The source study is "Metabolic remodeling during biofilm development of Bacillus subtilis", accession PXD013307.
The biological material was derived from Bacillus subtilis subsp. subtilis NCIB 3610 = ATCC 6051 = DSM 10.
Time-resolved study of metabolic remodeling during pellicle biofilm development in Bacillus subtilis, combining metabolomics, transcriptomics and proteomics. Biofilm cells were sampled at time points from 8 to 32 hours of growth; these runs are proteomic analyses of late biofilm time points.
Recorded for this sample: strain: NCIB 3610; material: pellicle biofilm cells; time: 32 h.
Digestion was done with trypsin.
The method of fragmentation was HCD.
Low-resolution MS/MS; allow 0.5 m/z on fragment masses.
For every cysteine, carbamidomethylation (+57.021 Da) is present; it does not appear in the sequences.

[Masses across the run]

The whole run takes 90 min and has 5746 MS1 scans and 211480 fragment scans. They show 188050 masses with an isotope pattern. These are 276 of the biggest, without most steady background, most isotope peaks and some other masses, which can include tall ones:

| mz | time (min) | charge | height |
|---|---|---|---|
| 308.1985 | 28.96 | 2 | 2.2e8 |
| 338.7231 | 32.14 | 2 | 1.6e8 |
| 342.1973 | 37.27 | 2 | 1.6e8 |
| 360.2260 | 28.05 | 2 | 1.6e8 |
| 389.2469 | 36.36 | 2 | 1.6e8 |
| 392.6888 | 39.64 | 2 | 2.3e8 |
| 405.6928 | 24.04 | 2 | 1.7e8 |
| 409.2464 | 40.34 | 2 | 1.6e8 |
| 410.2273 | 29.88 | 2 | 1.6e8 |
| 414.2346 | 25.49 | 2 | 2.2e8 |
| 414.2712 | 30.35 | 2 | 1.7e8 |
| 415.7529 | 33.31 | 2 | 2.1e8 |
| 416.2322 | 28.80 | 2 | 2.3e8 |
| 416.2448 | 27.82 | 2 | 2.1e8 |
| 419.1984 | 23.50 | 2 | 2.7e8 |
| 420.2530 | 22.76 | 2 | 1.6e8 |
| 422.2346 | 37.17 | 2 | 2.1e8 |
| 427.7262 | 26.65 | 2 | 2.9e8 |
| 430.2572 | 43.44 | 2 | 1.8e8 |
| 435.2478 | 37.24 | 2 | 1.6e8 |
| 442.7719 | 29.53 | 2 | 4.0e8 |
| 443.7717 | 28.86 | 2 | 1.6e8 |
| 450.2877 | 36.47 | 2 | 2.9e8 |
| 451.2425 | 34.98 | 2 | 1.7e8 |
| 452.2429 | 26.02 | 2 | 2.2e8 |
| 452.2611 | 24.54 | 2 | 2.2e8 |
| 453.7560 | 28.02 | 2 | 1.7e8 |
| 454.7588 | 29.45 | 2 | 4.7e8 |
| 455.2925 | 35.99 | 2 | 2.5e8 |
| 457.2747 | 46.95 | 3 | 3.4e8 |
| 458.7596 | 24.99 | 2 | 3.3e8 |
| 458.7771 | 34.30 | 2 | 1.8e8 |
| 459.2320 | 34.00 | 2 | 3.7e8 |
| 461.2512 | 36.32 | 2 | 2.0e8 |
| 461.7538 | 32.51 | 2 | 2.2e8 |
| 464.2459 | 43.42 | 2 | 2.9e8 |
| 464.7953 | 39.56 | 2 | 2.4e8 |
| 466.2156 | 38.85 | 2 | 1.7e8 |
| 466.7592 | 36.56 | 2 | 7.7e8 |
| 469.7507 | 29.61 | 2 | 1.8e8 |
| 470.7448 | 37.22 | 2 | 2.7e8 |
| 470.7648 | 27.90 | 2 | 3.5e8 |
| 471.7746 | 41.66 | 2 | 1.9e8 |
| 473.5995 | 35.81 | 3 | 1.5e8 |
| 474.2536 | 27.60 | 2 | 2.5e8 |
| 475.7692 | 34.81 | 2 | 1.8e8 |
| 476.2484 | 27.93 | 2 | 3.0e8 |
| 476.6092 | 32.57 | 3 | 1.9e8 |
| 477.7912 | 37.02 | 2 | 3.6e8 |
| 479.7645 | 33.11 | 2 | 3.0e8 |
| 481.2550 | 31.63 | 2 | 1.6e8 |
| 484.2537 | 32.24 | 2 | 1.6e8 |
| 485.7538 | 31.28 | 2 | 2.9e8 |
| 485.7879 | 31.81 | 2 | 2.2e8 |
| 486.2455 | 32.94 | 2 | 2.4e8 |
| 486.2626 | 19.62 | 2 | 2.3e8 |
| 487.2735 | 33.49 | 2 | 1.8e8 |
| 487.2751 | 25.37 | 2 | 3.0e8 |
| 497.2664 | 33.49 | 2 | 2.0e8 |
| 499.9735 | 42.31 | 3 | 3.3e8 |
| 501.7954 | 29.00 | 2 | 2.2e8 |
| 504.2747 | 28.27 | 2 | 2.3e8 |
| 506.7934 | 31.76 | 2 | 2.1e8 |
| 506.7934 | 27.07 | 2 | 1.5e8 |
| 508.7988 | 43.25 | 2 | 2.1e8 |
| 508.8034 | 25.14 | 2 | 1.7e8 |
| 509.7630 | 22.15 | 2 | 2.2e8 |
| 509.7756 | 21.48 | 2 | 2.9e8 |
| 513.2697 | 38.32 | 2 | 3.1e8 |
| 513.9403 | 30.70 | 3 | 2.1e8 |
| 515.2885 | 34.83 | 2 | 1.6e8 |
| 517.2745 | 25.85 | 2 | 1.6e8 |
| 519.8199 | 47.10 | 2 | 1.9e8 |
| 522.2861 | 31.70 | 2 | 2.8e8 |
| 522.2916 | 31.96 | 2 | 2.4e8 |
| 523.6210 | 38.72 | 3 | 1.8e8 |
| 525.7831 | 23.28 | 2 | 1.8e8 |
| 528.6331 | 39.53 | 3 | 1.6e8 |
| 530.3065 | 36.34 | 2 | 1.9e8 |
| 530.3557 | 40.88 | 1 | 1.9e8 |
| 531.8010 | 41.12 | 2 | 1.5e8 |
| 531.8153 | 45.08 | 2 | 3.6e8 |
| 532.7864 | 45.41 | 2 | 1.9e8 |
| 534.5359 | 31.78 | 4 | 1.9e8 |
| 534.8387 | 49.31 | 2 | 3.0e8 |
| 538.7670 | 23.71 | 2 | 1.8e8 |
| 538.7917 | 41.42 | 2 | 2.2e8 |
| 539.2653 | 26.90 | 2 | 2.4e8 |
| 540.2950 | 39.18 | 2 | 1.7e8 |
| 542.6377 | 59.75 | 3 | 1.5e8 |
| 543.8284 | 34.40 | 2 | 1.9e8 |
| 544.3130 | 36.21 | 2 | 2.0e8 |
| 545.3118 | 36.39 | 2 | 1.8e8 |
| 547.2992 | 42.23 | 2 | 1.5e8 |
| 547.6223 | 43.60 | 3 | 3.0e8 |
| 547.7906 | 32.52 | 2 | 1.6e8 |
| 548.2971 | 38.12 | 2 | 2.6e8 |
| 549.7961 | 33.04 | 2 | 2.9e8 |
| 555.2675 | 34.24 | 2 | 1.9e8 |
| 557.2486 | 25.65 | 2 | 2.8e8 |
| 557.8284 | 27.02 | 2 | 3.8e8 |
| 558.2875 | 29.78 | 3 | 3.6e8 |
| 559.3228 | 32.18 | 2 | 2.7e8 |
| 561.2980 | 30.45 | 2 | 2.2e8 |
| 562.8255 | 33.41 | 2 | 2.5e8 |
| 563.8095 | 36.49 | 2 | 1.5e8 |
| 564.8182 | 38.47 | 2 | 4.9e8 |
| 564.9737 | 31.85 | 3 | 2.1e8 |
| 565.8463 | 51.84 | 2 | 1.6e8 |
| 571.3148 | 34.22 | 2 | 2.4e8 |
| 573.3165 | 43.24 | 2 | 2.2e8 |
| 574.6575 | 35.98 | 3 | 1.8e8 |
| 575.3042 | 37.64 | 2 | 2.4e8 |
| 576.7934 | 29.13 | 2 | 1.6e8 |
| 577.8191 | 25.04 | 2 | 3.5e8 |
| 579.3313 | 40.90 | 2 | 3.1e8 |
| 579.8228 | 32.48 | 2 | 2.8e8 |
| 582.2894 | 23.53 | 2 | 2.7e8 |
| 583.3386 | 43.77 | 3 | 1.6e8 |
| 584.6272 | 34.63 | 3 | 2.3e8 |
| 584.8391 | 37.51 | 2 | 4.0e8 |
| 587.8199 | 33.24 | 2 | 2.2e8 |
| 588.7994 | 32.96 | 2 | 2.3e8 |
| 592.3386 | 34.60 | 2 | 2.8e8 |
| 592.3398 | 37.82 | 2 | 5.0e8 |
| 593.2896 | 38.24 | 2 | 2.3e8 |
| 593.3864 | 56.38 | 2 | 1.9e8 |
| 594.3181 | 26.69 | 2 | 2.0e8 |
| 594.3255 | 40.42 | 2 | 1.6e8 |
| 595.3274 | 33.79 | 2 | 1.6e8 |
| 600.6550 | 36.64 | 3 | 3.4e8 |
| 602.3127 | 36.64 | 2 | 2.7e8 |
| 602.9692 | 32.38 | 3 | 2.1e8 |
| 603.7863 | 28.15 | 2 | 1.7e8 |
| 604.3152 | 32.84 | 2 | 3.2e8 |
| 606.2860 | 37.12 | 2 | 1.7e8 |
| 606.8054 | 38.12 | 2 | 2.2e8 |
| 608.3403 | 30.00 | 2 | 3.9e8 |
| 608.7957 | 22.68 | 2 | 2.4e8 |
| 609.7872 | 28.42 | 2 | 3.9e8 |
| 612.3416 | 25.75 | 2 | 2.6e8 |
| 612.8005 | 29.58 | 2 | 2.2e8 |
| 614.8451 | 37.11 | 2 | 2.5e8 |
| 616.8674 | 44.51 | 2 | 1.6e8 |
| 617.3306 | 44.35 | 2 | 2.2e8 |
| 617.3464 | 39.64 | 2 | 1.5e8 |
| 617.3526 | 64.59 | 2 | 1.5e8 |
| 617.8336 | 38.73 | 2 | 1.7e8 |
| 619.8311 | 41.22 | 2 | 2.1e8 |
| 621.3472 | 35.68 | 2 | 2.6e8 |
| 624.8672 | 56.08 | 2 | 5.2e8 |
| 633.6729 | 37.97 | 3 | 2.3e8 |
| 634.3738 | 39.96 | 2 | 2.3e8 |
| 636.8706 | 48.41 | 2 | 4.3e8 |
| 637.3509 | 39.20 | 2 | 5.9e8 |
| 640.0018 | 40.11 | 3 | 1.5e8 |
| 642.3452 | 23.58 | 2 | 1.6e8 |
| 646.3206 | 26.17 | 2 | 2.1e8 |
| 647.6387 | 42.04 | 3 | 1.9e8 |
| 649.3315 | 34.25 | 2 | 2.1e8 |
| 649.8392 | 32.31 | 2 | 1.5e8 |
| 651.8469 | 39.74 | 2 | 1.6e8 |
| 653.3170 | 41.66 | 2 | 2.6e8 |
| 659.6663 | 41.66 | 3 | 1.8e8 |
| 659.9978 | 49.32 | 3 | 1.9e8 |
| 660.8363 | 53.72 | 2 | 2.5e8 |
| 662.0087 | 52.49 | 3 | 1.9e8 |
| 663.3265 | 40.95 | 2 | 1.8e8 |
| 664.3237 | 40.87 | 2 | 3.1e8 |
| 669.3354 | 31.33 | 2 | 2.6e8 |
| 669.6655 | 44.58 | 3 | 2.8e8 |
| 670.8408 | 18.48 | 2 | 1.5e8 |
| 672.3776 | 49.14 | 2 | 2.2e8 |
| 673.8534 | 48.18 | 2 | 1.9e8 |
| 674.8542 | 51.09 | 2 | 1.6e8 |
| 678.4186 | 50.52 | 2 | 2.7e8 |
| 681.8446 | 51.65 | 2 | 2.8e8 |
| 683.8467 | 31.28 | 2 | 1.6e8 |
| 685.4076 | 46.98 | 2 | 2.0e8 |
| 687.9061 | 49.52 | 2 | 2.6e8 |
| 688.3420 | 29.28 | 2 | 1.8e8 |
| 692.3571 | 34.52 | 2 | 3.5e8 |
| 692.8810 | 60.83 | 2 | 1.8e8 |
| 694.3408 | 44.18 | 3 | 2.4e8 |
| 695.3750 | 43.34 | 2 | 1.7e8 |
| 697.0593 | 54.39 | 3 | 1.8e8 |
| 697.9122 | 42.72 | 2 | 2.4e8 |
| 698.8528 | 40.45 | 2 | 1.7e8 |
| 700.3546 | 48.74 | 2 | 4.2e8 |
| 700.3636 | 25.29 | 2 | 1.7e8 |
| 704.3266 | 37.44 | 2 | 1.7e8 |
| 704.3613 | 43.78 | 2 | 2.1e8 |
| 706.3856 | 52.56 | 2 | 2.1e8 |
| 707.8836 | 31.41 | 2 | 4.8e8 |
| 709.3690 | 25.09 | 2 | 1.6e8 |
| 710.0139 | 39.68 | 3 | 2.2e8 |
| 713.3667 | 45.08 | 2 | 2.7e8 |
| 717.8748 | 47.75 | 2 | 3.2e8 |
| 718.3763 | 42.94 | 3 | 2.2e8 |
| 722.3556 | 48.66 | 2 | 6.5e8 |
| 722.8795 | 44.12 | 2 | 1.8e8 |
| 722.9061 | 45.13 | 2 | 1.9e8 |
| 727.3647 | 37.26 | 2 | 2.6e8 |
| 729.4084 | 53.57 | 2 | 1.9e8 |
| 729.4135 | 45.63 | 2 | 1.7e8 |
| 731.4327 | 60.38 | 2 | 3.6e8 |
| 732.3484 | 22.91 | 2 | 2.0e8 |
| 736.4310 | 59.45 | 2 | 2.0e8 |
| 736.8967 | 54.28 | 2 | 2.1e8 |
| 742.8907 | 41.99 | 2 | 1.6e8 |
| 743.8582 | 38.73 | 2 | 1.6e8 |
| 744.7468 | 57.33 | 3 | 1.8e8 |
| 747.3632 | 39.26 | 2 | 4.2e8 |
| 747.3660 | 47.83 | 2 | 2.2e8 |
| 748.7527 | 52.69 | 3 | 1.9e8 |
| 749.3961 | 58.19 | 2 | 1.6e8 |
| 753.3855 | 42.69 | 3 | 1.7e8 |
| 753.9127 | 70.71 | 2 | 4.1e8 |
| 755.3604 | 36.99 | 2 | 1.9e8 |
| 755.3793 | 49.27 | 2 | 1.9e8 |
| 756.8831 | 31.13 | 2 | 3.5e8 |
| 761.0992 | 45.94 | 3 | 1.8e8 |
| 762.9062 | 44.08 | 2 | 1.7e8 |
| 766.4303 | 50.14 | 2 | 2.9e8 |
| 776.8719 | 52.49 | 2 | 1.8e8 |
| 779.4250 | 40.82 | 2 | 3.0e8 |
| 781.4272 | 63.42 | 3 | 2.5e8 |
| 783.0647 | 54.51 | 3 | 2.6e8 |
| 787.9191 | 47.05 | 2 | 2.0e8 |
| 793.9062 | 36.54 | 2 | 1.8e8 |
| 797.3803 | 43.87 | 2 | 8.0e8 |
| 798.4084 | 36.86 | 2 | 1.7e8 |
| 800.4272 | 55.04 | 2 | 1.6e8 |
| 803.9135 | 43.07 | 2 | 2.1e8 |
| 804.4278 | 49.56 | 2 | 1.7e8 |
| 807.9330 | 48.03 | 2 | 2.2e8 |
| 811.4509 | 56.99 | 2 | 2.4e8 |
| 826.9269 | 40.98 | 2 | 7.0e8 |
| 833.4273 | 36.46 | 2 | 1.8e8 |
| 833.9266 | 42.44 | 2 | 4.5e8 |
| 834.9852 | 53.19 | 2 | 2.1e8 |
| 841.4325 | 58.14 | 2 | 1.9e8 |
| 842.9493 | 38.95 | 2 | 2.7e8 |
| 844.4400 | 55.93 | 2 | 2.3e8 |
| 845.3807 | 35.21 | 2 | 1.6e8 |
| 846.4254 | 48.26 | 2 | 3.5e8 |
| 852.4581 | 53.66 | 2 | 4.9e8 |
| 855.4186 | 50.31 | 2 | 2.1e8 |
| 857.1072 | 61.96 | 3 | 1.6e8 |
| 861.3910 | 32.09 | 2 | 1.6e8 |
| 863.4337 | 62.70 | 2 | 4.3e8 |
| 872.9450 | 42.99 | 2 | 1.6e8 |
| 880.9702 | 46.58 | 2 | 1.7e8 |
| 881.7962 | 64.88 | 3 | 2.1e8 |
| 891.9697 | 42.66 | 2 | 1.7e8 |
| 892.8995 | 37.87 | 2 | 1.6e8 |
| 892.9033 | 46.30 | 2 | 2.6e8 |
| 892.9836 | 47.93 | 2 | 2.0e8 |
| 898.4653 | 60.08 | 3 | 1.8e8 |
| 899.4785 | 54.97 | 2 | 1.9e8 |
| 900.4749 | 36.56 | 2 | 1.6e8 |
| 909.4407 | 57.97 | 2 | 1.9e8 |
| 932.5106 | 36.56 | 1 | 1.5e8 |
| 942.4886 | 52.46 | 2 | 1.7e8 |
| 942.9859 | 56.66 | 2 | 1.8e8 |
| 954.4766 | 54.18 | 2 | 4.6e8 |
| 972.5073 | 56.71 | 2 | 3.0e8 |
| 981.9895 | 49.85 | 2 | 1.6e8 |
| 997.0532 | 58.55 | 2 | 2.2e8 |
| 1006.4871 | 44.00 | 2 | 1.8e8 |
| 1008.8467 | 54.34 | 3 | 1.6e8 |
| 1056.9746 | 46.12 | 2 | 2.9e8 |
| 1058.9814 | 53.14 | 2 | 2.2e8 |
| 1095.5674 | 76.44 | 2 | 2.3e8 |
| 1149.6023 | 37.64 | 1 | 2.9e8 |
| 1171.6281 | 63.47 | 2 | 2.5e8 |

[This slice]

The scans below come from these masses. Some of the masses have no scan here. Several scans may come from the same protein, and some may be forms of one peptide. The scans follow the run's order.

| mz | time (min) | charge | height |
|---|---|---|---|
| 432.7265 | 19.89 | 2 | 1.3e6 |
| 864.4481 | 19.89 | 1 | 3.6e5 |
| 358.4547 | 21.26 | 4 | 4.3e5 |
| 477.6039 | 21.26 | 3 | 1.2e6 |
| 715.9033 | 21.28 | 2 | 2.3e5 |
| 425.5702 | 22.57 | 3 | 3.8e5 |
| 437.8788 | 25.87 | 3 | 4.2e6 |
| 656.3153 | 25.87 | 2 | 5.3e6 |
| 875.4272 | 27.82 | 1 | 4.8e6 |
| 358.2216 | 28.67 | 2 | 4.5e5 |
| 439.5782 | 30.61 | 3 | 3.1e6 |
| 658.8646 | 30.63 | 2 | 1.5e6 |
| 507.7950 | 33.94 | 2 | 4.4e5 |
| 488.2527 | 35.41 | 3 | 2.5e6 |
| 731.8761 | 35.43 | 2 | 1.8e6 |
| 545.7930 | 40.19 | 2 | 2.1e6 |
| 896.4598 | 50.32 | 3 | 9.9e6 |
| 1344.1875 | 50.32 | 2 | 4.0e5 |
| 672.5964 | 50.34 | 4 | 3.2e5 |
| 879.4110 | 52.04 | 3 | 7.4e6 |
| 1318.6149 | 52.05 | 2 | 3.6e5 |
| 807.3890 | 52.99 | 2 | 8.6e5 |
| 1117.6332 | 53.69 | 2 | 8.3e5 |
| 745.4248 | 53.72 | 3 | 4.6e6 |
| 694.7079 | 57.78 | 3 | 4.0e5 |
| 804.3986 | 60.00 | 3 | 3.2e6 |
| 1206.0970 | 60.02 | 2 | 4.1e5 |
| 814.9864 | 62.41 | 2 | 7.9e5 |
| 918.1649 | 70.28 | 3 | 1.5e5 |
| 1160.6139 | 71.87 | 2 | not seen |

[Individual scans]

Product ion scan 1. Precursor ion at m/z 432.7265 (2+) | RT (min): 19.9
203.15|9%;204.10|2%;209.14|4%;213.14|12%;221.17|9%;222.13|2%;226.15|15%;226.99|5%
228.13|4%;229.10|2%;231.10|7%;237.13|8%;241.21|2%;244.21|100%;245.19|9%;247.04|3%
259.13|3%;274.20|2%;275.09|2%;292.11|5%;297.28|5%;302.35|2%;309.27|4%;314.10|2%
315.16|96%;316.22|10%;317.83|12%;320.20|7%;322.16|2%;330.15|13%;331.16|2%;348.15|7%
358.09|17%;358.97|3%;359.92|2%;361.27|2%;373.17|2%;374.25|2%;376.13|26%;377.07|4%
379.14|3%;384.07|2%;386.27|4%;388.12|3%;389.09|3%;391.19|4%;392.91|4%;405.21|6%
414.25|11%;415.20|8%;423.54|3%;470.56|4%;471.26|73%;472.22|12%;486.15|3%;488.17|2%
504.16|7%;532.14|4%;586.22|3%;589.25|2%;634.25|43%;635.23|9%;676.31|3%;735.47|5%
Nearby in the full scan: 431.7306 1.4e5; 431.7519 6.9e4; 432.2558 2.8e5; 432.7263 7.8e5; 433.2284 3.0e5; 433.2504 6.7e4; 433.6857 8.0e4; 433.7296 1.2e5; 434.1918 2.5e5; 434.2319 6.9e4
Proposed peptide: ETYGVAPK 0.99
Explained peaks:
- 244.21: y2
- 315.16: y3
- 471.26: y5
- 634.25: y6
- 376.13: b3-18
- 226.15: y2-18
- 472.22: y5 13C
- 317.83: y6^2+
- 213.14: b2-18
- 414.25: y4
- 203.15: a2
- 635.23: y6 13C
- 231.10: b2
- 735.47: y7
- 377.07: b3-18 13C

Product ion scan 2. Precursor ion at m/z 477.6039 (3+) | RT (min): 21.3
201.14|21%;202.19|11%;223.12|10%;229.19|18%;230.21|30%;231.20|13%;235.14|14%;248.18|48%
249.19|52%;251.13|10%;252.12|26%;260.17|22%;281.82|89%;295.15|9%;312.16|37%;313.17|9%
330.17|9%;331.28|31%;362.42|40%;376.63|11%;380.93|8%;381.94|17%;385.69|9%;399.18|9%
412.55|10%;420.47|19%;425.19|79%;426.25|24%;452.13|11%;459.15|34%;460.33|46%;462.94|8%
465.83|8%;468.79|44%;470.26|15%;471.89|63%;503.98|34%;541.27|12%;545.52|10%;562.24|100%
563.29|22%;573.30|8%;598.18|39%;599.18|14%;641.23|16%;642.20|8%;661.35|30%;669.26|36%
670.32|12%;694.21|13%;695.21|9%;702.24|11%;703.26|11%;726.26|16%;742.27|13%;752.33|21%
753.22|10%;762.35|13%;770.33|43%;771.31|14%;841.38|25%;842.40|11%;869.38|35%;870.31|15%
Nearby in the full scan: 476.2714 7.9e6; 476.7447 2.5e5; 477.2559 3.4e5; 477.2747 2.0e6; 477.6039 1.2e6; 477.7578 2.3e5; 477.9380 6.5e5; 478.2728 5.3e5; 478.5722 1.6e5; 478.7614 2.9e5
Proposed peptide: RLEAAGATVHLHR 0.99
Explained peaks:
- 562.24: y4
- 281.82: y4^2+
- 425.19: y3
- 471.89: parent-18^3+
- 770.33: b8
- 598.18: b6
- 312.16: y2
- 669.26: b7
- 869.38: b9
- 503.98: b10^2+
- 331.28: y5^2+
- 661.35: y5
- 252.12: b2-18
- 426.25: y3 13C
- 563.29: y4 13C
- 752.33: b8-18
- 870.31: b9 13C
- 470.26: b4
- 771.31: b8 13C
- 599.18: b6 13C
- 762.35: y6
- 541.27: b5
- 670.32: b7 13C
- 376.63: b8-18^2+
- 753.22: b8-18 13C
- 399.18: b3
- 385.69: b8^2+

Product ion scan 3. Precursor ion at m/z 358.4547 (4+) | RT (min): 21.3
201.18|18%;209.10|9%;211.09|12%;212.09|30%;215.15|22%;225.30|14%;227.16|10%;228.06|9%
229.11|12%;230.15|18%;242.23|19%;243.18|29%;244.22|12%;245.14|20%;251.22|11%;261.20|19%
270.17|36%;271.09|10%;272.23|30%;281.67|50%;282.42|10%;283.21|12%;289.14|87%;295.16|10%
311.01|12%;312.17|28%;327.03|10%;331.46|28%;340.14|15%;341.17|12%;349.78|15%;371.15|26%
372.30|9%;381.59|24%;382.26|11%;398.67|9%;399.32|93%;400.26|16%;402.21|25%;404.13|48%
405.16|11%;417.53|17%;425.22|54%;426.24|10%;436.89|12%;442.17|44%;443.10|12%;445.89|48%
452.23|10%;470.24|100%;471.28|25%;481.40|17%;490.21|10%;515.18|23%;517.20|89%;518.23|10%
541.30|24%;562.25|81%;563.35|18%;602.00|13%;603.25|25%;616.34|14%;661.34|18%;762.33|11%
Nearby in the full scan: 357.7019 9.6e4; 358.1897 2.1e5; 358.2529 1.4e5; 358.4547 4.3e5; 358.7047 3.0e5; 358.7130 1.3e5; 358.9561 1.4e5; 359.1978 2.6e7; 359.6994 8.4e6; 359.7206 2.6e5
The same neutral mass as scan 2, at another charge and at about the same time. The peaks in common include that scan's b4, b5, y2, y3, y4, y4^2+, y5 and y6.
Proposed peptide: RLEAAGATVHLHR 0.99
Explained peaks:
- 470.24: b4
- 399.32: b3
- 517.20: y10^2+
- 562.25: y4
- 425.22: y3
- 281.67: y4^2+
- 445.89: y8^2+
- 270.17: b2
- 312.17: y2
- 471.28: b4 13C
- 541.30: b5
- 242.23: a2
- 661.34: y5
- 563.35: y4 13C
- 481.40: y9^2+
- 400.26: b3 13C
- 762.33: y6
- 295.16: y2-17
- 426.24: y3 13C
- 452.23: b4-18

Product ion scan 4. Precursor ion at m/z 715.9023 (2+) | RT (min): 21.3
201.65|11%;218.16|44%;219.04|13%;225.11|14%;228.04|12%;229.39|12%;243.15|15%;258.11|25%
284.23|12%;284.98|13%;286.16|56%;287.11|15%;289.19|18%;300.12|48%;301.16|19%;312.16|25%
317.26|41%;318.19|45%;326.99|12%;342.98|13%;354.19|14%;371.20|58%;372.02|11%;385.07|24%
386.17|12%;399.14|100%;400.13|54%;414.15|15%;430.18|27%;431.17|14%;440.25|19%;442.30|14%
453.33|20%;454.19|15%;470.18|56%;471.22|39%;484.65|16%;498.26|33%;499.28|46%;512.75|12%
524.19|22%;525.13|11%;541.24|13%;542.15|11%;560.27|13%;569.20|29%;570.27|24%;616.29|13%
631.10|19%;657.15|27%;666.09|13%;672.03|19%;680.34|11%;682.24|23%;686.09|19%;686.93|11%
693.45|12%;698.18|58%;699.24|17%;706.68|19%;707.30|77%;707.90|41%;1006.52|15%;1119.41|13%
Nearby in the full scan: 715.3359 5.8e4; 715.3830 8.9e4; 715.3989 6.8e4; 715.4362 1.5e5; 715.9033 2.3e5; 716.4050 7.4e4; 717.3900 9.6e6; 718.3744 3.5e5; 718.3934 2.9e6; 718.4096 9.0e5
The same neutral mass as scan 2, at another charge and at about the same time. Recurring here: that scan's b3, b4, b5 and y2.
Proposed peptide: RLEAAGATVHLHR 0.95
Explained peaks:
- 399.14: b3
- 707.30: parent-18^2+
- 371.20: a3
- 470.18: b4
- 312.16: y2
- 524.19: b5-17
- 1006.52: b10
- 442.30: a4
- 541.24: b5
- 1119.41: b11

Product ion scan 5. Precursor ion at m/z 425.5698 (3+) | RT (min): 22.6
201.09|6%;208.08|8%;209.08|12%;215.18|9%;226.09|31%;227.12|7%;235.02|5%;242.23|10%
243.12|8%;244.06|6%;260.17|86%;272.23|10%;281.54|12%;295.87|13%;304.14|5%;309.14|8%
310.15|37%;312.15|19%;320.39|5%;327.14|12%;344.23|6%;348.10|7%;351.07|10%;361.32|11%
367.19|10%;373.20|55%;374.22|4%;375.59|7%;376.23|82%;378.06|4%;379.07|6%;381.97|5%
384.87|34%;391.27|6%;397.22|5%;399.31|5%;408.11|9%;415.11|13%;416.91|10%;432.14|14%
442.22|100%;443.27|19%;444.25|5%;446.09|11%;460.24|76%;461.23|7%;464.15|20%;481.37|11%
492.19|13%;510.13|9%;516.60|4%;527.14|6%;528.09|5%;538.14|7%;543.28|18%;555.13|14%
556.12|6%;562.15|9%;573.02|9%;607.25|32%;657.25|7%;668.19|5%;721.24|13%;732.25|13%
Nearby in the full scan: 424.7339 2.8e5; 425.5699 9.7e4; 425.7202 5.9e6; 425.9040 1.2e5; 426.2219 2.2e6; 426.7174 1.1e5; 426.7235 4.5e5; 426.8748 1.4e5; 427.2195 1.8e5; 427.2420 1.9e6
Compared with scan 3, the neutral mass is about 156.10 Da lighter. Shared peaks include scan 3's y2, y4, y8^2+ and y9^2+.
Proposed peptide: LEAAGATVHLHR 0.99
Explained peaks:
- 442.22: b5
- 312.15: y2
- 443.27: b5 13C
- 481.37: y9^2+
- 446.09: y8^2+
- 367.19: b4-18
- 562.15: y4
- 215.18: a2

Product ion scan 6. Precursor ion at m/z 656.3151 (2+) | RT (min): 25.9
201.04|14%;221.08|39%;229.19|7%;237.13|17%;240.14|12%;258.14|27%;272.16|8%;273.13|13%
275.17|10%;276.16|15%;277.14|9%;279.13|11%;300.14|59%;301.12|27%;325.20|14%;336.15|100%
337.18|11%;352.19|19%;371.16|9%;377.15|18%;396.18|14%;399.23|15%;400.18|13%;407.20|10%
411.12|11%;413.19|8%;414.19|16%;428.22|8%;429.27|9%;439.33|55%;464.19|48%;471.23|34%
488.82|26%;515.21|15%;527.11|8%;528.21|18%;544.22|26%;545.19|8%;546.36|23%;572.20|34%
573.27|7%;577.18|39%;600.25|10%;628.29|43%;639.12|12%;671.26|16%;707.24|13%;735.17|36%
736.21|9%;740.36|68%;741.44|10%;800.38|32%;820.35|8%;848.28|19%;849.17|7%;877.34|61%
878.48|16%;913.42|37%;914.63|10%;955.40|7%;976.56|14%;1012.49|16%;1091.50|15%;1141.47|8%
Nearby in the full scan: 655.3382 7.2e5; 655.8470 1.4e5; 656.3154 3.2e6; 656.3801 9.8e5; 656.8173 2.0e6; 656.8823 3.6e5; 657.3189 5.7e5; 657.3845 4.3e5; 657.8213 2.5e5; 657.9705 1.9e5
Proposed peptide: GYDVHYISTEK 0.99
Explained peaks:
- 336.15: b3
- 740.36: y6
- 877.34: y7
- 439.33: y7^2+
- 464.19: y4
- 628.29: y10^2+
- 221.08: b2
- 577.18: y5
- 735.17: b6
- 572.20: b5
- 258.14: y2-18
- 488.82: y8^2+
- 544.22: a5
- 546.36: y9^2+
- 848.28: b7
- 377.15: y3
- 878.48: y7 13C
- 276.16: y2
- 1091.50: y9
- 976.56: y8
- 707.24: a6
- 407.20: a4
- 741.44: y6 13C
- 736.21: b6 13C
- 820.35: a7
- 573.27: b5 13C
- 849.17: b7 13C

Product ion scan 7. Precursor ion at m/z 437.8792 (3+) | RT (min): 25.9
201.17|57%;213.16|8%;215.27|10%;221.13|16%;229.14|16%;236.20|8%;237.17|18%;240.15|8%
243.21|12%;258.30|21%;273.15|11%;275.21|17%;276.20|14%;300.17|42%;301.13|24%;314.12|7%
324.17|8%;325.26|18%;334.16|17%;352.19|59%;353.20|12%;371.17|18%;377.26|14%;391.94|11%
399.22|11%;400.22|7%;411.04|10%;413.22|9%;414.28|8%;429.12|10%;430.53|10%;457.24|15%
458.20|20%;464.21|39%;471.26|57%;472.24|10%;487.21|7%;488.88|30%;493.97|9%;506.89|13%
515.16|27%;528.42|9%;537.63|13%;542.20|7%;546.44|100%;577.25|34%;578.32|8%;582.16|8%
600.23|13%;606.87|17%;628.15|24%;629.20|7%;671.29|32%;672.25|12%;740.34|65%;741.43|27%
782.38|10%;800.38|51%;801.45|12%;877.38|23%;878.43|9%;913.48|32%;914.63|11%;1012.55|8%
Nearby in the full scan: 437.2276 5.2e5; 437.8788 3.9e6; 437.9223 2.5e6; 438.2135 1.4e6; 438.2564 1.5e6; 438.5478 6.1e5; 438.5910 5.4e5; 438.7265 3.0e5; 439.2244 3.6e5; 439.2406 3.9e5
The same neutral mass as scan 6, at another charge and at about the same time. Recurring here: that scan's y3, y4, y5, y6, y7, y8^2+, y9^2+ and y10^2+.
Proposed peptide: GYDVHYISTEK 0.99
Explained peaks:
- 546.44: y9^2+
- 740.34: y6
- 464.21: y4
- 577.25: y5
- 488.88: y8^2+
- 741.43: y6 13C
- 628.15: y10^2+
- 877.38: y7
- 371.17: y6^2+
- 221.13: b2
- 377.26: y3
- 878.43: y7 13C
- 578.32: y5 13C

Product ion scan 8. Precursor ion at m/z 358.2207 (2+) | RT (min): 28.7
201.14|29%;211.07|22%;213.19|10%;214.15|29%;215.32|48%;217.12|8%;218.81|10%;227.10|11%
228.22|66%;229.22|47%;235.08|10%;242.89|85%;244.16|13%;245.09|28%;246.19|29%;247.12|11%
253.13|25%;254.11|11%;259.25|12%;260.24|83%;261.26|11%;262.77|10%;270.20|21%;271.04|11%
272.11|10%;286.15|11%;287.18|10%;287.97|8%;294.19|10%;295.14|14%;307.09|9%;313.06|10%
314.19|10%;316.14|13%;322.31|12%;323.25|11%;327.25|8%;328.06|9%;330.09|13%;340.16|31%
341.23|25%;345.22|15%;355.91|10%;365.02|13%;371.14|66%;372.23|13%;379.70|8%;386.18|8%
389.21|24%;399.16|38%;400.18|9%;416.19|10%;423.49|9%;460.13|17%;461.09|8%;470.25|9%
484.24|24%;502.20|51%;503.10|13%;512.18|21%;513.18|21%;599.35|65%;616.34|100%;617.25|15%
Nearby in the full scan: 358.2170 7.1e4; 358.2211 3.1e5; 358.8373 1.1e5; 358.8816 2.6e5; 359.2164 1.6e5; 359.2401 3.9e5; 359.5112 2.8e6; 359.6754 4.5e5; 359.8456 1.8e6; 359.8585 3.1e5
Proposed peptide: unidentified

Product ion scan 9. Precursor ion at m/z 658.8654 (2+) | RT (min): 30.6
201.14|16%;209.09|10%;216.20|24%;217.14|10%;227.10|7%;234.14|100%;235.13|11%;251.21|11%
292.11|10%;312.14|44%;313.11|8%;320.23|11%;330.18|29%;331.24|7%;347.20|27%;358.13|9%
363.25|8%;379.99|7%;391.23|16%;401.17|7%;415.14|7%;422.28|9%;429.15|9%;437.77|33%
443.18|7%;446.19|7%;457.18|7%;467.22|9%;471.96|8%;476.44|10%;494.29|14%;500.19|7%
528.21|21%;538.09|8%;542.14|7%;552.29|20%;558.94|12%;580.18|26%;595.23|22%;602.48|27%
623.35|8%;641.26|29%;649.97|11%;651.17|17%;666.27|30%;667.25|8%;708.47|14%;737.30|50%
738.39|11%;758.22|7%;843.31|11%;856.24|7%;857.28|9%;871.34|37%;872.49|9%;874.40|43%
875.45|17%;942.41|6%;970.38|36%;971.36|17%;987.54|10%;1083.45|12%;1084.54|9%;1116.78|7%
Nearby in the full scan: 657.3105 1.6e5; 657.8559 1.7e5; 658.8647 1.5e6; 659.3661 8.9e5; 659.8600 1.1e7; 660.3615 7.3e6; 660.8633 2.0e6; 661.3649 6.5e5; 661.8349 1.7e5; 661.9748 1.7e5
Proposed peptide: LSELHAGYVISK 0.99
Explained peaks:
- 234.14: y2
- 737.30: y7
- 312.14: b3-18
- 874.40: y8
- 871.34: b8
- 970.38: b9
- 437.77: y8^2+
- 666.27: y6
- 330.18: b3
- 347.20: y3
- 602.48: y11^2+
- 580.18: b5
- 552.29: a5
- 971.36: b9 13C
- 875.45: y8 13C
- 651.17: b6
- 201.14: b2
- 494.29: y9^2+
- 558.94: y10^2+
- 1083.45: b10
- 649.97: parent-18^2+
- 738.39: y7 13C
- 987.54: y9
- 1084.54: b10 13C
- 429.15: y4-17
- 872.49: b8 13C
- 667.25: y6 13C
- 415.14: a4
- 856.24: y8-18
- 446.19: y4
- 443.18: b4
- 942.41: a9

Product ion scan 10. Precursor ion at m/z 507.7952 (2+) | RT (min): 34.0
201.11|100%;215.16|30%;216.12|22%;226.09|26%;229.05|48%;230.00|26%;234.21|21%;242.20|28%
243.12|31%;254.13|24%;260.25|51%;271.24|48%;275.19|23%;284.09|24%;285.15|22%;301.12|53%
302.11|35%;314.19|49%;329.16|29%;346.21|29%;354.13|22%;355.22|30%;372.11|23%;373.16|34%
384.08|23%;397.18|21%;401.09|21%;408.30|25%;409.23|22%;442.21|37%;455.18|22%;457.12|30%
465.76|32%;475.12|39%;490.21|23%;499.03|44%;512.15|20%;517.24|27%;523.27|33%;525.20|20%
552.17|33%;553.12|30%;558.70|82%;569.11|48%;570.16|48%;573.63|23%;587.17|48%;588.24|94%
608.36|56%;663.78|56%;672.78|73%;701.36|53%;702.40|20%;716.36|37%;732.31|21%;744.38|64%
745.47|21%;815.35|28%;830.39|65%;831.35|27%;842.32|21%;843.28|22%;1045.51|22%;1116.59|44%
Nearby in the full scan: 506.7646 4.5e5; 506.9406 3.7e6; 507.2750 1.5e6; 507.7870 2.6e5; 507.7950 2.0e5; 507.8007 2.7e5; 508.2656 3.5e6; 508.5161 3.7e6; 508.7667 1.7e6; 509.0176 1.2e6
Proposed peptide: ALEIIEQAK 0.99
Explained peaks:
- 588.24: y5
- 830.39: y7
- 701.36: y6
- 314.19: b3
- 499.03: parent-18^2+
- 475.12: y4
- 329.16: y3-17
- 346.21: y3
- 831.35: y7 13C
- 702.40: y6 13C

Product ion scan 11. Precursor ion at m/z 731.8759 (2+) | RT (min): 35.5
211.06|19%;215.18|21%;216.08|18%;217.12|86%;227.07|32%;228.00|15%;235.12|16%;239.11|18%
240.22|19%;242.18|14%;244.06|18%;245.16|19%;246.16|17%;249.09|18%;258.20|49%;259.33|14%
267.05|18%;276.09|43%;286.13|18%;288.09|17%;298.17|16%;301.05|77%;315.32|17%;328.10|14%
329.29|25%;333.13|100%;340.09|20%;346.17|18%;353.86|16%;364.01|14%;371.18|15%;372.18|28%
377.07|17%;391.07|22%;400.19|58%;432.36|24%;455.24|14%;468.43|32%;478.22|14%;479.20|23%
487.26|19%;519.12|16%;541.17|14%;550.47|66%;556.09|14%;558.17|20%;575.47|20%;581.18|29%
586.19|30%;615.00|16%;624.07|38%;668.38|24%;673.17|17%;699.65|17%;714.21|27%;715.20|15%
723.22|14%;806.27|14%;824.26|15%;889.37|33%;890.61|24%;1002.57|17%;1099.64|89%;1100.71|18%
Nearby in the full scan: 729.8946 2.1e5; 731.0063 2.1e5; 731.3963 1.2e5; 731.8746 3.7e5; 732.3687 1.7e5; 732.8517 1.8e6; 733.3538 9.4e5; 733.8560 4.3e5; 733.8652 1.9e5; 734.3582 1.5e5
Proposed peptide: TDFPIEQLKDEK 0.99
Explained peaks:
- 1099.64: y9
- 217.12: b2
- 550.47: y9^2+
- 276.09: y2
- 624.07: y10^2+
- 889.37: y7
- 391.07: y3
- 1100.71: y9 13C
- 346.17: b3-18
- 1002.57: y8
- 519.12: y4
- 364.01: b3
- 556.09: b5-18

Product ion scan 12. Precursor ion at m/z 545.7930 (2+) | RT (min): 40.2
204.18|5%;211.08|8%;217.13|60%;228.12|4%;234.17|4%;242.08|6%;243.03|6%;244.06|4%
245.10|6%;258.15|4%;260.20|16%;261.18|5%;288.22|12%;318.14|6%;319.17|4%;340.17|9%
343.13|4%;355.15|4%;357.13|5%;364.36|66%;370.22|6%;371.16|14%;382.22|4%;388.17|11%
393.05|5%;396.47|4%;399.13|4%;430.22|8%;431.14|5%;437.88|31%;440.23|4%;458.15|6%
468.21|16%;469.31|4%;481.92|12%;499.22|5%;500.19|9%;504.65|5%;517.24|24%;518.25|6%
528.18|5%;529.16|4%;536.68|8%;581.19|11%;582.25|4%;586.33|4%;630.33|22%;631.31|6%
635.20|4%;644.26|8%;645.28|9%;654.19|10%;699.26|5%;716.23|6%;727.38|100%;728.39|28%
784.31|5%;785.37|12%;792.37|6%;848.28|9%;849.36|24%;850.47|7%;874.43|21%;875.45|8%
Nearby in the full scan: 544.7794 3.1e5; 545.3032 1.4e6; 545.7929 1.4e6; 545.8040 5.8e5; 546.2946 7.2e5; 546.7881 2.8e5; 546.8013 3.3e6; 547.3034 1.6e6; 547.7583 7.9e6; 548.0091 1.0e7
Compared with scan 11, the neutral mass is about 372.17 Da lighter. Shared peaks include that scan's b2. Shifted by that mass, divided by the ion's charge: scan 11's y7 to 517.24 (y4 here), y8 to 630.33 (y5 here), y9 to 727.38 (y6 here), y9^2+ to 364.36 (y6^2+ here), y10^2+ to 437.88 (y7^2+ here).
Proposed peptide: TDFPIEQLK 0.99
Explained peaks:
- 727.38: y6
- 364.36: y6^2+
- 217.13: b2
- 437.88: y7^2+
- 728.39: y6 13C
- 517.24: y4
- 630.33: y5
- 874.43: y7
- 260.20: y2
- 371.16: y3-17
- 388.17: y3
- 500.19: y4-17
- 536.68: parent-18^2+
- 875.45: y7 13C
- 370.22: y3-18
- 631.31: y5 13C
- 518.25: y4 13C
- 499.22: y4-18

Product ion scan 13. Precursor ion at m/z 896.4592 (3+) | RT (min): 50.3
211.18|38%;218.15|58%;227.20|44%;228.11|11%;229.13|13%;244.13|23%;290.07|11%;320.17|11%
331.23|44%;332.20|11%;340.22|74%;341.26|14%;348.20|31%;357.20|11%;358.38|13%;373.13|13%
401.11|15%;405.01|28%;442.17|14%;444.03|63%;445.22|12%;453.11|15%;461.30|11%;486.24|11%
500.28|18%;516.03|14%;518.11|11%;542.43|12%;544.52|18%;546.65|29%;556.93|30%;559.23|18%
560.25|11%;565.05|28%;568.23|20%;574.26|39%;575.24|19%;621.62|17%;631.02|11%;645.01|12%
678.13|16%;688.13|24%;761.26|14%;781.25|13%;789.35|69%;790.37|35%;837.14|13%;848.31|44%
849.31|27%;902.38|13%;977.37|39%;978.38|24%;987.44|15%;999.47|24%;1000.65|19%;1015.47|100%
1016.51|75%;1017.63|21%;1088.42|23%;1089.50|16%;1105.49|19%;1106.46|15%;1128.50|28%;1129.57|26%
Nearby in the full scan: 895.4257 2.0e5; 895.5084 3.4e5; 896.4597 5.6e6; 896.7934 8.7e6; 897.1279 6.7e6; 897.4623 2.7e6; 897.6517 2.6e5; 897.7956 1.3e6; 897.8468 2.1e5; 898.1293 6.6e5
Proposed peptide: ILPLHPESGAPLELDQECEDLLAK 0.99
Explained peaks:
- 1015.47: b10
- 1016.51: b10 13C
- 444.03: y4 or b8^2+
- 218.15: y2
- 227.20: b2
- 848.31: y7
- 331.23: y3
- 574.26: b5
- 977.37: y8
- 556.93: b11^2+
- 849.31: y7 13C
- 688.13: y6
- 978.38: y8 13C
- 1088.42: y9-17
- 1105.49: y9
- 575.24: b5 13C
- 559.23: y5
- 678.13: b13^2+
- 1089.50: y9-17 13C
- 1106.46: y9 13C
- 837.14: y14^2+

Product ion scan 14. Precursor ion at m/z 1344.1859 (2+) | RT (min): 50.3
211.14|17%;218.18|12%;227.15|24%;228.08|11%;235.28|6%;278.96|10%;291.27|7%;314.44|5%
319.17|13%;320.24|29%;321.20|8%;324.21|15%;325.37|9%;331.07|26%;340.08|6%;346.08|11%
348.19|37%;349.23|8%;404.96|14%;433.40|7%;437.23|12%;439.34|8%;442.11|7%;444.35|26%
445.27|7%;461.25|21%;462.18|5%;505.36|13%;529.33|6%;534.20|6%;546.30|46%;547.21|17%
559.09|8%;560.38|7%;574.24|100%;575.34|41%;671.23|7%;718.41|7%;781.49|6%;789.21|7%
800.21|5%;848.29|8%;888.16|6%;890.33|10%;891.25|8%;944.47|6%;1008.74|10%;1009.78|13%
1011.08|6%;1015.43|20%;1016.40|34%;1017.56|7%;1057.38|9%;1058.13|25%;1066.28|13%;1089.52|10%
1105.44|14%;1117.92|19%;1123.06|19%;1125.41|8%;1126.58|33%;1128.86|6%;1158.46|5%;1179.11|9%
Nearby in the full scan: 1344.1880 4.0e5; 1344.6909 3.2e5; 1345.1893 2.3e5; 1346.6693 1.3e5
Same neutral mass as scan 13, at another charge and at about the same time. Recurring here: scan 13's b2, b5, b10, y2, y3, y7 and y9.
Proposed peptide: ILPLHPESGAPLELDQECEDLLAK 0.99
Explained peaks:
- 574.24: b5
- 546.30: a5
- 575.34: b5 13C
- 331.07: y3
- 444.35: y4
- 227.15: b2
- 1015.43: b10
- 324.21: b3
- 1105.44: y9
- 218.18: y2
- 437.23: b4
- 1057.38: y19^2+
- 1179.11: b21^2+
- 848.29: y7
- 445.27: y4 13C
- 944.47: b9

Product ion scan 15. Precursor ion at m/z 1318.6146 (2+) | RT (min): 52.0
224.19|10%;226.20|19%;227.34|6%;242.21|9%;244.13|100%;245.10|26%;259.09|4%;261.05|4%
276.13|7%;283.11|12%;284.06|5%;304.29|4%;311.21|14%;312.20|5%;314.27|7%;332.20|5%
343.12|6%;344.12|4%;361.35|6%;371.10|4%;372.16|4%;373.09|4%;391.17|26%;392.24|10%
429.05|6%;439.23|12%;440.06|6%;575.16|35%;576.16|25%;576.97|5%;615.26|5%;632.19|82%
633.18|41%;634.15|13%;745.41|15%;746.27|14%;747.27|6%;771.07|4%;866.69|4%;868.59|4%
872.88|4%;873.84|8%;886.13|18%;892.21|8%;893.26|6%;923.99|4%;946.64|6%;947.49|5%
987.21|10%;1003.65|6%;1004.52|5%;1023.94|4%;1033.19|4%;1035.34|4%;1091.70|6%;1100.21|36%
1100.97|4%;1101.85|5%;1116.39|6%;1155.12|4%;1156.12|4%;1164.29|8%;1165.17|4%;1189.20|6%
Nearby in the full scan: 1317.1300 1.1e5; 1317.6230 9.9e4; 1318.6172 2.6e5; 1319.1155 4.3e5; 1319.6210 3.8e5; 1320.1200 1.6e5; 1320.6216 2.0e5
Proposed peptide: YFQPESDRFGDECLFIGPSFPK 0.90
Explained peaks:
- 244.13: y2
- 632.19: y6
- 633.18: y6 13C
- 575.16: y5
- 391.17: y3
- 226.20: y2-18
- 745.41: y7
- 311.21: b2
- 283.11: a2
- 439.23: b3
- 892.21: y8
- 615.26: y6-17

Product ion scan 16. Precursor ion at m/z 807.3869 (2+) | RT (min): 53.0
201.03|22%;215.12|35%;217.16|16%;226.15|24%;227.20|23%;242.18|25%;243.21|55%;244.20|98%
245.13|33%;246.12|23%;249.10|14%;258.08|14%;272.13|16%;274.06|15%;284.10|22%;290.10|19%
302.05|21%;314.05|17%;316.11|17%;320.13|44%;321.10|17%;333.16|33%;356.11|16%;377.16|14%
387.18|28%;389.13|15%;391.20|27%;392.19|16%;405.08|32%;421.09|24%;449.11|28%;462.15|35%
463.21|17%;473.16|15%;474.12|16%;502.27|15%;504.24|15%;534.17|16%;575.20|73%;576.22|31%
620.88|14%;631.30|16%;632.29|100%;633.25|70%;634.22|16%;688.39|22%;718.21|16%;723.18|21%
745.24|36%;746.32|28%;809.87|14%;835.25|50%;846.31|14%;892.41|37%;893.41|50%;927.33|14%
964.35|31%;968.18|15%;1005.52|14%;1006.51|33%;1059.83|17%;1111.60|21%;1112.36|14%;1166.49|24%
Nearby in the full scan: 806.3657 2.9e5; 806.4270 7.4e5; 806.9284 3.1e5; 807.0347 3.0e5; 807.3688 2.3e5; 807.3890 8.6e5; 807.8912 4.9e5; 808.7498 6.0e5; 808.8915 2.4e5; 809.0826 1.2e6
Compared with scan 15, this peptide measures about 1022.46 Da lighter. Shared peaks include scan 15's y2, y3, y5, y6, y7 and y8.
Proposed peptide: FGDECLFIGPSFPK 0.99
Explained peaks:
- 632.29: y6
- 244.20: y2
- 575.20: y5
- 320.13: b3
- 892.41: y8
- 745.24: y7
- 576.22: y5 13C
- 964.35: b8-18
- 449.11: b4
- 391.20: y3
- 226.15: y2-18
- 421.09: a4
- 302.05: b3-18
- 1005.52: y9

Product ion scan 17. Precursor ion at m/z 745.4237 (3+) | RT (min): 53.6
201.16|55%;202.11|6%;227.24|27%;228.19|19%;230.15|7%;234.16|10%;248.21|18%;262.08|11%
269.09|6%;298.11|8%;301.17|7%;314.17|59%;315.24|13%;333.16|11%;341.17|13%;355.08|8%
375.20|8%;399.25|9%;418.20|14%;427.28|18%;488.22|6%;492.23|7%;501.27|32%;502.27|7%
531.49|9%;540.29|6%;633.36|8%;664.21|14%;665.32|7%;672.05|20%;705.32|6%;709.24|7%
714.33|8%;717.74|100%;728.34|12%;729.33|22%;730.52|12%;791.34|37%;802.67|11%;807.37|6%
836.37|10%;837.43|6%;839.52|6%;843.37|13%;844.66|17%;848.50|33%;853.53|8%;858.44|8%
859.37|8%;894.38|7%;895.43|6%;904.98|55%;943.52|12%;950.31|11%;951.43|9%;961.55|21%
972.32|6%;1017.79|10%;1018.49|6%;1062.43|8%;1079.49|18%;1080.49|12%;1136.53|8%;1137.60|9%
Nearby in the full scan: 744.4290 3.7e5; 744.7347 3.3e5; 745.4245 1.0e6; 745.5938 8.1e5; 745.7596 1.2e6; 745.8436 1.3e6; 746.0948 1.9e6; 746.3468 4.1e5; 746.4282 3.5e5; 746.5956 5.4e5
Proposed peptide: TVLILNFPAEGHVNPTLGITK 0.99
Explained peaks:
- 717.74: y14^2+
- 314.17: b3
- 201.16: b2
- 904.98: y17^2+
- 791.34: y15^2+
- 729.33: y7
- 1079.49: y10
- 248.21: y2
- 427.28: b4
- 418.20: y4
- 843.37: y8
- 1080.49: y10 13C
- 730.52: y7 13C
- 1017.79: y19^2+
- 399.25: a4
- 1137.60: b11-18
- 531.49: y5 or y10-18^2+
- 1136.53: y11
- 633.36: y12^2+
- 230.15: y2-18

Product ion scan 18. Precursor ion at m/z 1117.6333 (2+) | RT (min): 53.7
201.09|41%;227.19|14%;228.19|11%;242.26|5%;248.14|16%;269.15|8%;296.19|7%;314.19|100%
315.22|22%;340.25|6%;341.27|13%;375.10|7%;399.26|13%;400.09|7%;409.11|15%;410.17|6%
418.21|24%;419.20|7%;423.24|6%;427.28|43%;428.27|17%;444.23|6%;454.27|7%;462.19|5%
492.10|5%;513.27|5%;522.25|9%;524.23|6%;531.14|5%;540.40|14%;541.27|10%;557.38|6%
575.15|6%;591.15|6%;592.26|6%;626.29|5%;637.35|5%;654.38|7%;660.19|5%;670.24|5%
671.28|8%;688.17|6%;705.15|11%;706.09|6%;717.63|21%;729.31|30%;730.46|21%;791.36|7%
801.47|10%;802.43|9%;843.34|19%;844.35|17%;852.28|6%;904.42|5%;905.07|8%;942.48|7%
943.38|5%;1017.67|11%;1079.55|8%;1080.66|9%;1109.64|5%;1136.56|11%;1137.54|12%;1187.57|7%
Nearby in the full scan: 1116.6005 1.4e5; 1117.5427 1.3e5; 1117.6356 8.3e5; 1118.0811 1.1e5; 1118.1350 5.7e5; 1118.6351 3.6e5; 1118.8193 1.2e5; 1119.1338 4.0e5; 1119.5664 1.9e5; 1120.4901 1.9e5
Same neutral mass as scan 17, at another charge and at about the same time. Shared peaks include scan 17's y2, y4, y7, y8, y10, y11, y14^2+ and y19^2+.
Proposed peptide: TVLILNFPAEGHVNPTLGITK 0.99
Explained peaks:
- 314.19: b3
- 427.28: b4
- 201.09: b2
- 729.31: y7
- 418.21: y4
- 717.63: y14^2+
- 843.34: y8
- 248.14: y2
- 540.40: b5 or y10^2+
- 399.26: a4
- 1137.54: b11-18
- 1017.67: y19^2+
- 1136.56: y11
- 801.47: b7
- 522.25: b5-18
- 1080.66: b10-18
- 1079.55: y10
- 296.19: b3-18
- 654.38: b6
- 942.48: y9
- 419.20: y4 13C
- 637.35: b6-17
- 513.27: y5-18
- 904.42: y17^2+

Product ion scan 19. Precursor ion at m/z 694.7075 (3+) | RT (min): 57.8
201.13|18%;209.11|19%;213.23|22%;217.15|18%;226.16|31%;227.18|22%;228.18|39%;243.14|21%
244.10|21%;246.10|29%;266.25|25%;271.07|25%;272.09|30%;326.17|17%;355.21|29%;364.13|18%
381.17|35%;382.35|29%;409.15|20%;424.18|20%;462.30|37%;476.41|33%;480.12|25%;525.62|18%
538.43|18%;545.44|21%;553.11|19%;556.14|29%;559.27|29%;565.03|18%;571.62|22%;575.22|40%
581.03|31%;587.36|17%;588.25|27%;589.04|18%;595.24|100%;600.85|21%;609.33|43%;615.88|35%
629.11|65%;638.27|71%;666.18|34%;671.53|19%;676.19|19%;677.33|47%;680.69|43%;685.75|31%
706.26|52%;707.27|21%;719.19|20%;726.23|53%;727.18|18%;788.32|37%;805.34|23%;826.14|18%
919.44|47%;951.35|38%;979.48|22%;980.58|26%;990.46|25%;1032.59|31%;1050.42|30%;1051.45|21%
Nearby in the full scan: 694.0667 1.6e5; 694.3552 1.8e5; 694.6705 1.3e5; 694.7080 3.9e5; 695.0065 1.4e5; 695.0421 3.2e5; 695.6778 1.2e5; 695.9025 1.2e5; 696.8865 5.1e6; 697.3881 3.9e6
Proposed peptide: AFEHAGLPAGVLNVMLTDVK 0.99
Explained peaks:
- 595.24: y11^2+
- 726.23: b7
- 706.26: y6
- 919.44: y8
- 575.22: y5
- 951.35: b10
- 462.30: y4
- 476.41: b10^2+
- 1032.59: y9
- 1050.42: b11
- 246.10: y2
- 556.14: b5
- 805.34: y7
- 1051.45: b11 13C
- 243.14: b4^2+
- 707.27: y6 13C
- 727.18: b7 13C
- 525.62: b11^2+

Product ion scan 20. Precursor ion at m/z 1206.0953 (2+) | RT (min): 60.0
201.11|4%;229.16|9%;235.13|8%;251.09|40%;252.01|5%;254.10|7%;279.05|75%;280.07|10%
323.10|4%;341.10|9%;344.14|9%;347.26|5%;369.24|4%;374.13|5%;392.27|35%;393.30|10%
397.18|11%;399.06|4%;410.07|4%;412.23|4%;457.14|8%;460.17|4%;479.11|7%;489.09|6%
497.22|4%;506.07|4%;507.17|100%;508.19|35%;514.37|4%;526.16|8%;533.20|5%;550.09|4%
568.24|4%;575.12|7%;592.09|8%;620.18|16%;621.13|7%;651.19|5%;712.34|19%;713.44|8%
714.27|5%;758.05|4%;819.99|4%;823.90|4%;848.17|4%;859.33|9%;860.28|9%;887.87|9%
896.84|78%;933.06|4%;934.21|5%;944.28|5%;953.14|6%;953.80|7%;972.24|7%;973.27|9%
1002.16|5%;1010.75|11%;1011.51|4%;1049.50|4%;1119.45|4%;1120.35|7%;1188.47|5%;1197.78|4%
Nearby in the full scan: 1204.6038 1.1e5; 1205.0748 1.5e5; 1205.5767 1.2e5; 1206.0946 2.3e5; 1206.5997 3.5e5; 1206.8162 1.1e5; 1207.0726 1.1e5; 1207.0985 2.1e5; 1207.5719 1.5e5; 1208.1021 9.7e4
Proposed peptide: DYLDIPGVSSSASFLFGEEHLK 0.99
Explained peaks:
- 507.17: b4
- 896.84: y17^2+
- 279.05: b2
- 251.09: a2
- 392.27: b3
- 508.19: b4 13C
- 712.34: y6
- 620.18: b5
- 397.18: y3
- 1010.75: y19^2+
- 393.30: b3 13C
- 859.33: y7
- 592.09: a5
- 526.16: y4
- 713.44: y6 13C
- 479.11: a4
- 621.13: b5 13C
- 489.09: b4-18
- 374.13: b3-18
- 1119.45: y9

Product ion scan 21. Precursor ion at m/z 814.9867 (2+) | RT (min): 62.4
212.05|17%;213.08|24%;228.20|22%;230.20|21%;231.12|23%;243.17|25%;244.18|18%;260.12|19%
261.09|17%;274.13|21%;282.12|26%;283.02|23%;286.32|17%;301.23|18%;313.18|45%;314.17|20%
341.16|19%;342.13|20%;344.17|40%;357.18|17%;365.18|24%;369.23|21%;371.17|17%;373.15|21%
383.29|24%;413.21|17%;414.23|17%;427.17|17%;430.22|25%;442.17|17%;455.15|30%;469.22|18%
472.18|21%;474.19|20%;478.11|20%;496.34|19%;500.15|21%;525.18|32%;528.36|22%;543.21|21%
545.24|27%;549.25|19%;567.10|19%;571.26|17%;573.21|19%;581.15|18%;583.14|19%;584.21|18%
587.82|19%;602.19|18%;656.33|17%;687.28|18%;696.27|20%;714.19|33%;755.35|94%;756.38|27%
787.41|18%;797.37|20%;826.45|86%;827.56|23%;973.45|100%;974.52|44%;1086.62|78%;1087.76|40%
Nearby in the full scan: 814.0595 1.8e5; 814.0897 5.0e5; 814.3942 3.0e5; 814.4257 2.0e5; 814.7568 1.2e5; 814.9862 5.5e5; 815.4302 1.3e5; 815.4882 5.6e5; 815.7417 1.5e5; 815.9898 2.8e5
Proposed peptide: IAQTELFAPIATIIK 0.99
Explained peaks:
- 973.45: y9
- 755.35: y7
- 826.45: y8
- 1086.62: y10
- 313.18: b3
- 974.52: y9 13C
- 1087.76: y10 13C
- 525.18: b5-18
- 545.24: y5
- 756.38: y7 13C
- 827.56: y8 13C
- 373.15: y3
- 543.21: b5
- 474.19: y4
- 260.12: y2
- 656.33: b6
- 414.23: b4 or y8^2+

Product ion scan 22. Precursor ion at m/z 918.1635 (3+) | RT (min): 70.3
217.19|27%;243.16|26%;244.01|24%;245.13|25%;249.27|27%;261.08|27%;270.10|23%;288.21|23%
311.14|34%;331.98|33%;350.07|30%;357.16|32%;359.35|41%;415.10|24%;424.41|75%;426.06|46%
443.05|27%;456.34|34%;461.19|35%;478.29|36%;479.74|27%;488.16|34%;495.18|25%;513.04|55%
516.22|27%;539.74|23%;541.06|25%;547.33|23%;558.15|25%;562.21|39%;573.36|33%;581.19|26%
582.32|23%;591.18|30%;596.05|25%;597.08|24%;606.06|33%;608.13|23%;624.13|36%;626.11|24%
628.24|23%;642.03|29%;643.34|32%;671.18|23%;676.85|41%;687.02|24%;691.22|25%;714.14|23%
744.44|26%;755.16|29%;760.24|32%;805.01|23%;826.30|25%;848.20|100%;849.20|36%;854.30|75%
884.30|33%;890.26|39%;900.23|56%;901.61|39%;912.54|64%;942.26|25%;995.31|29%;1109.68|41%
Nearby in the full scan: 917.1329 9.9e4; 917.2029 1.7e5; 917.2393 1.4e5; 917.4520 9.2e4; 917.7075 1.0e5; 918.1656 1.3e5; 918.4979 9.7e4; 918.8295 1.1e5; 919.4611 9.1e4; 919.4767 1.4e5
Proposed peptide: IYRLPLGVISSISPFNFPMNLSMR 0.90
Explained peaks:
- 848.20: y7
- 1109.68: y9
- 849.20: y7 13C
- 643.34: b5
- 995.31: y8
- 249.27: a2
- 217.19: b3^2+
- 826.30: y22^3+
- 288.21: y2-18

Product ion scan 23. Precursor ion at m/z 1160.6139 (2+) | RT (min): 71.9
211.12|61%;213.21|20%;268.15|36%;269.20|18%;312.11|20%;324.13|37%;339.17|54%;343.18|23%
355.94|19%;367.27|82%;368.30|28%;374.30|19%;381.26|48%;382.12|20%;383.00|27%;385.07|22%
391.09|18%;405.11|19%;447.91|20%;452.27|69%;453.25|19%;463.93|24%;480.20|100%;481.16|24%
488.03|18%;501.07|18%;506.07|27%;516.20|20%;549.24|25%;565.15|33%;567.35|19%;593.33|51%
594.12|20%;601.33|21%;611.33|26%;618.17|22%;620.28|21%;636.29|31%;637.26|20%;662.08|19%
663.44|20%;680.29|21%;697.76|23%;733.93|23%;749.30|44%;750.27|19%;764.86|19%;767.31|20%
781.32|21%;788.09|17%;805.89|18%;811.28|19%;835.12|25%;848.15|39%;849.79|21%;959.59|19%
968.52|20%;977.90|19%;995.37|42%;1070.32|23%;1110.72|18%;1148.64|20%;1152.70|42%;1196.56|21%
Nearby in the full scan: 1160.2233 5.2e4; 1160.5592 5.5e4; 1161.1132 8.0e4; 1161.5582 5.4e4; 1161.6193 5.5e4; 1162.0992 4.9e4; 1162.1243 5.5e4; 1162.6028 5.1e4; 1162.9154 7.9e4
Against scan 22, this peptide measures about 432.26 Da lighter. Recurring here: that scan's y7 and y8. Moved by the same mass: scan 22's b5 to 211.12 (b2 here).
Proposed peptide: LPLGVISSISPFNFPMNLSMR 0.99
Explained peaks:
- 480.20: b5
- 452.27: a5
- 211.12: b2
- 593.33: b6
- 381.26: b4
- 749.30: b8-18
- 995.37: y8
- 848.15: y7
- 324.13: b3
- 506.07: y4
- 481.16: b5 13C
- 680.29: b7
- 620.28: y5
- 767.31: b8
- 750.27: b8-18 13C

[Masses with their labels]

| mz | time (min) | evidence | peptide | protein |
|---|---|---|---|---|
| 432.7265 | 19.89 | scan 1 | ETYGVAPK | ydhE |
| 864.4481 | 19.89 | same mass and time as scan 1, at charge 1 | ETYGVAPK | ydhE |
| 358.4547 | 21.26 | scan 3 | RLEAAGATVHLHR | ydhE |
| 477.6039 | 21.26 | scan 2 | RLEAAGATVHLHR | ydhE |
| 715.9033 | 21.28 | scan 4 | RLEAAGATVHLHR | ydhE |
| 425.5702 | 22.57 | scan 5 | LEAAGATVHLHR | ydhE |
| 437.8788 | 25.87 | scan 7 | GYDVHYISTEK | ydhE |
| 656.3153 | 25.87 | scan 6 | GYDVHYISTEK | ydhE |
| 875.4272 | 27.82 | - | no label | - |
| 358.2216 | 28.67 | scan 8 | no label | - |
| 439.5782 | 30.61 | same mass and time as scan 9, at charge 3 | LSELHAGYVISK | ydhE |
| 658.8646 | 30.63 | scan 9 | LSELHAGYVISK | ydhE |
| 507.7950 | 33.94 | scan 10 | ALEIIEQAK | aldY |
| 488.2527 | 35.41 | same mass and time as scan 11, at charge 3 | TDFPIEQLKDEK | ydhE |
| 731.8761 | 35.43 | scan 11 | TDFPIEQLKDEK | ydhE |
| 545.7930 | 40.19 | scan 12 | TDFPIEQLK | ydhE |
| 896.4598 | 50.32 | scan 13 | ILPLHPESGAPLELDQECEDLLAK | ydhE |
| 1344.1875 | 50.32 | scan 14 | ILPLHPESGAPLELDQECEDLLAK | ydhE |
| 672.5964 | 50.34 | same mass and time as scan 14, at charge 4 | ILPLHPESGAPLELDQECEDLLAK | ydhE |
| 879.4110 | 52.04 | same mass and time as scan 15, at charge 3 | YFQPESDRFGDECLFIGPSFPK | ydhE |
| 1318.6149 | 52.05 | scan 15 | YFQPESDRFGDECLFIGPSFPK | ydhE |
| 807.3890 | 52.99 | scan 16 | FGDECLFIGPSFPK | ydhE |
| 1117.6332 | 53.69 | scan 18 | TVLILNFPAEGHVNPTLGITK | ydhE |
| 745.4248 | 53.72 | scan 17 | TVLILNFPAEGHVNPTLGITK | ydhE |
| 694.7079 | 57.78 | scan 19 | AFEHAGLPAGVLNVMLTDVK | aldY |
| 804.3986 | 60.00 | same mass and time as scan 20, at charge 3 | DYLDIPGVSSSASFLFGEEHLK | ydhE |
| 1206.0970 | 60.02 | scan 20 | DYLDIPGVSSSASFLFGEEHLK | ydhE |
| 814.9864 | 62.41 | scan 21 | IAQTELFAPIATIIK | aldY |
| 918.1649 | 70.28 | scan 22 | IYRLPLGVISSISPFNFPMNLSMR | aldY |
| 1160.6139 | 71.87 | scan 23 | LPLGVISSISPFNFPMNLSMR | aldY |

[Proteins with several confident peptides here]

- Scans 1, 2, 3, 4, 5, 6, 7, 9, 11, 12, 13, 14, 15, 16, 17, 18 and 20: 12 peptides of Uncharacterized UDP-glucosyltransferase YdhE (ydhE, O05496). These scans cover residues 3-23, 29-39, 43-55, 114-159, 162-169, 189-210, 215-226 and 330-341 of its 395 residues.
- Scans 10, 19, 21, 22 and 23: 5 peptides of Putative aldehyde dehydrogenase AldY (aldY, P94358). These scans cover residues 139-162, 193-212, 338-346 and 377-391 of its 485 residues.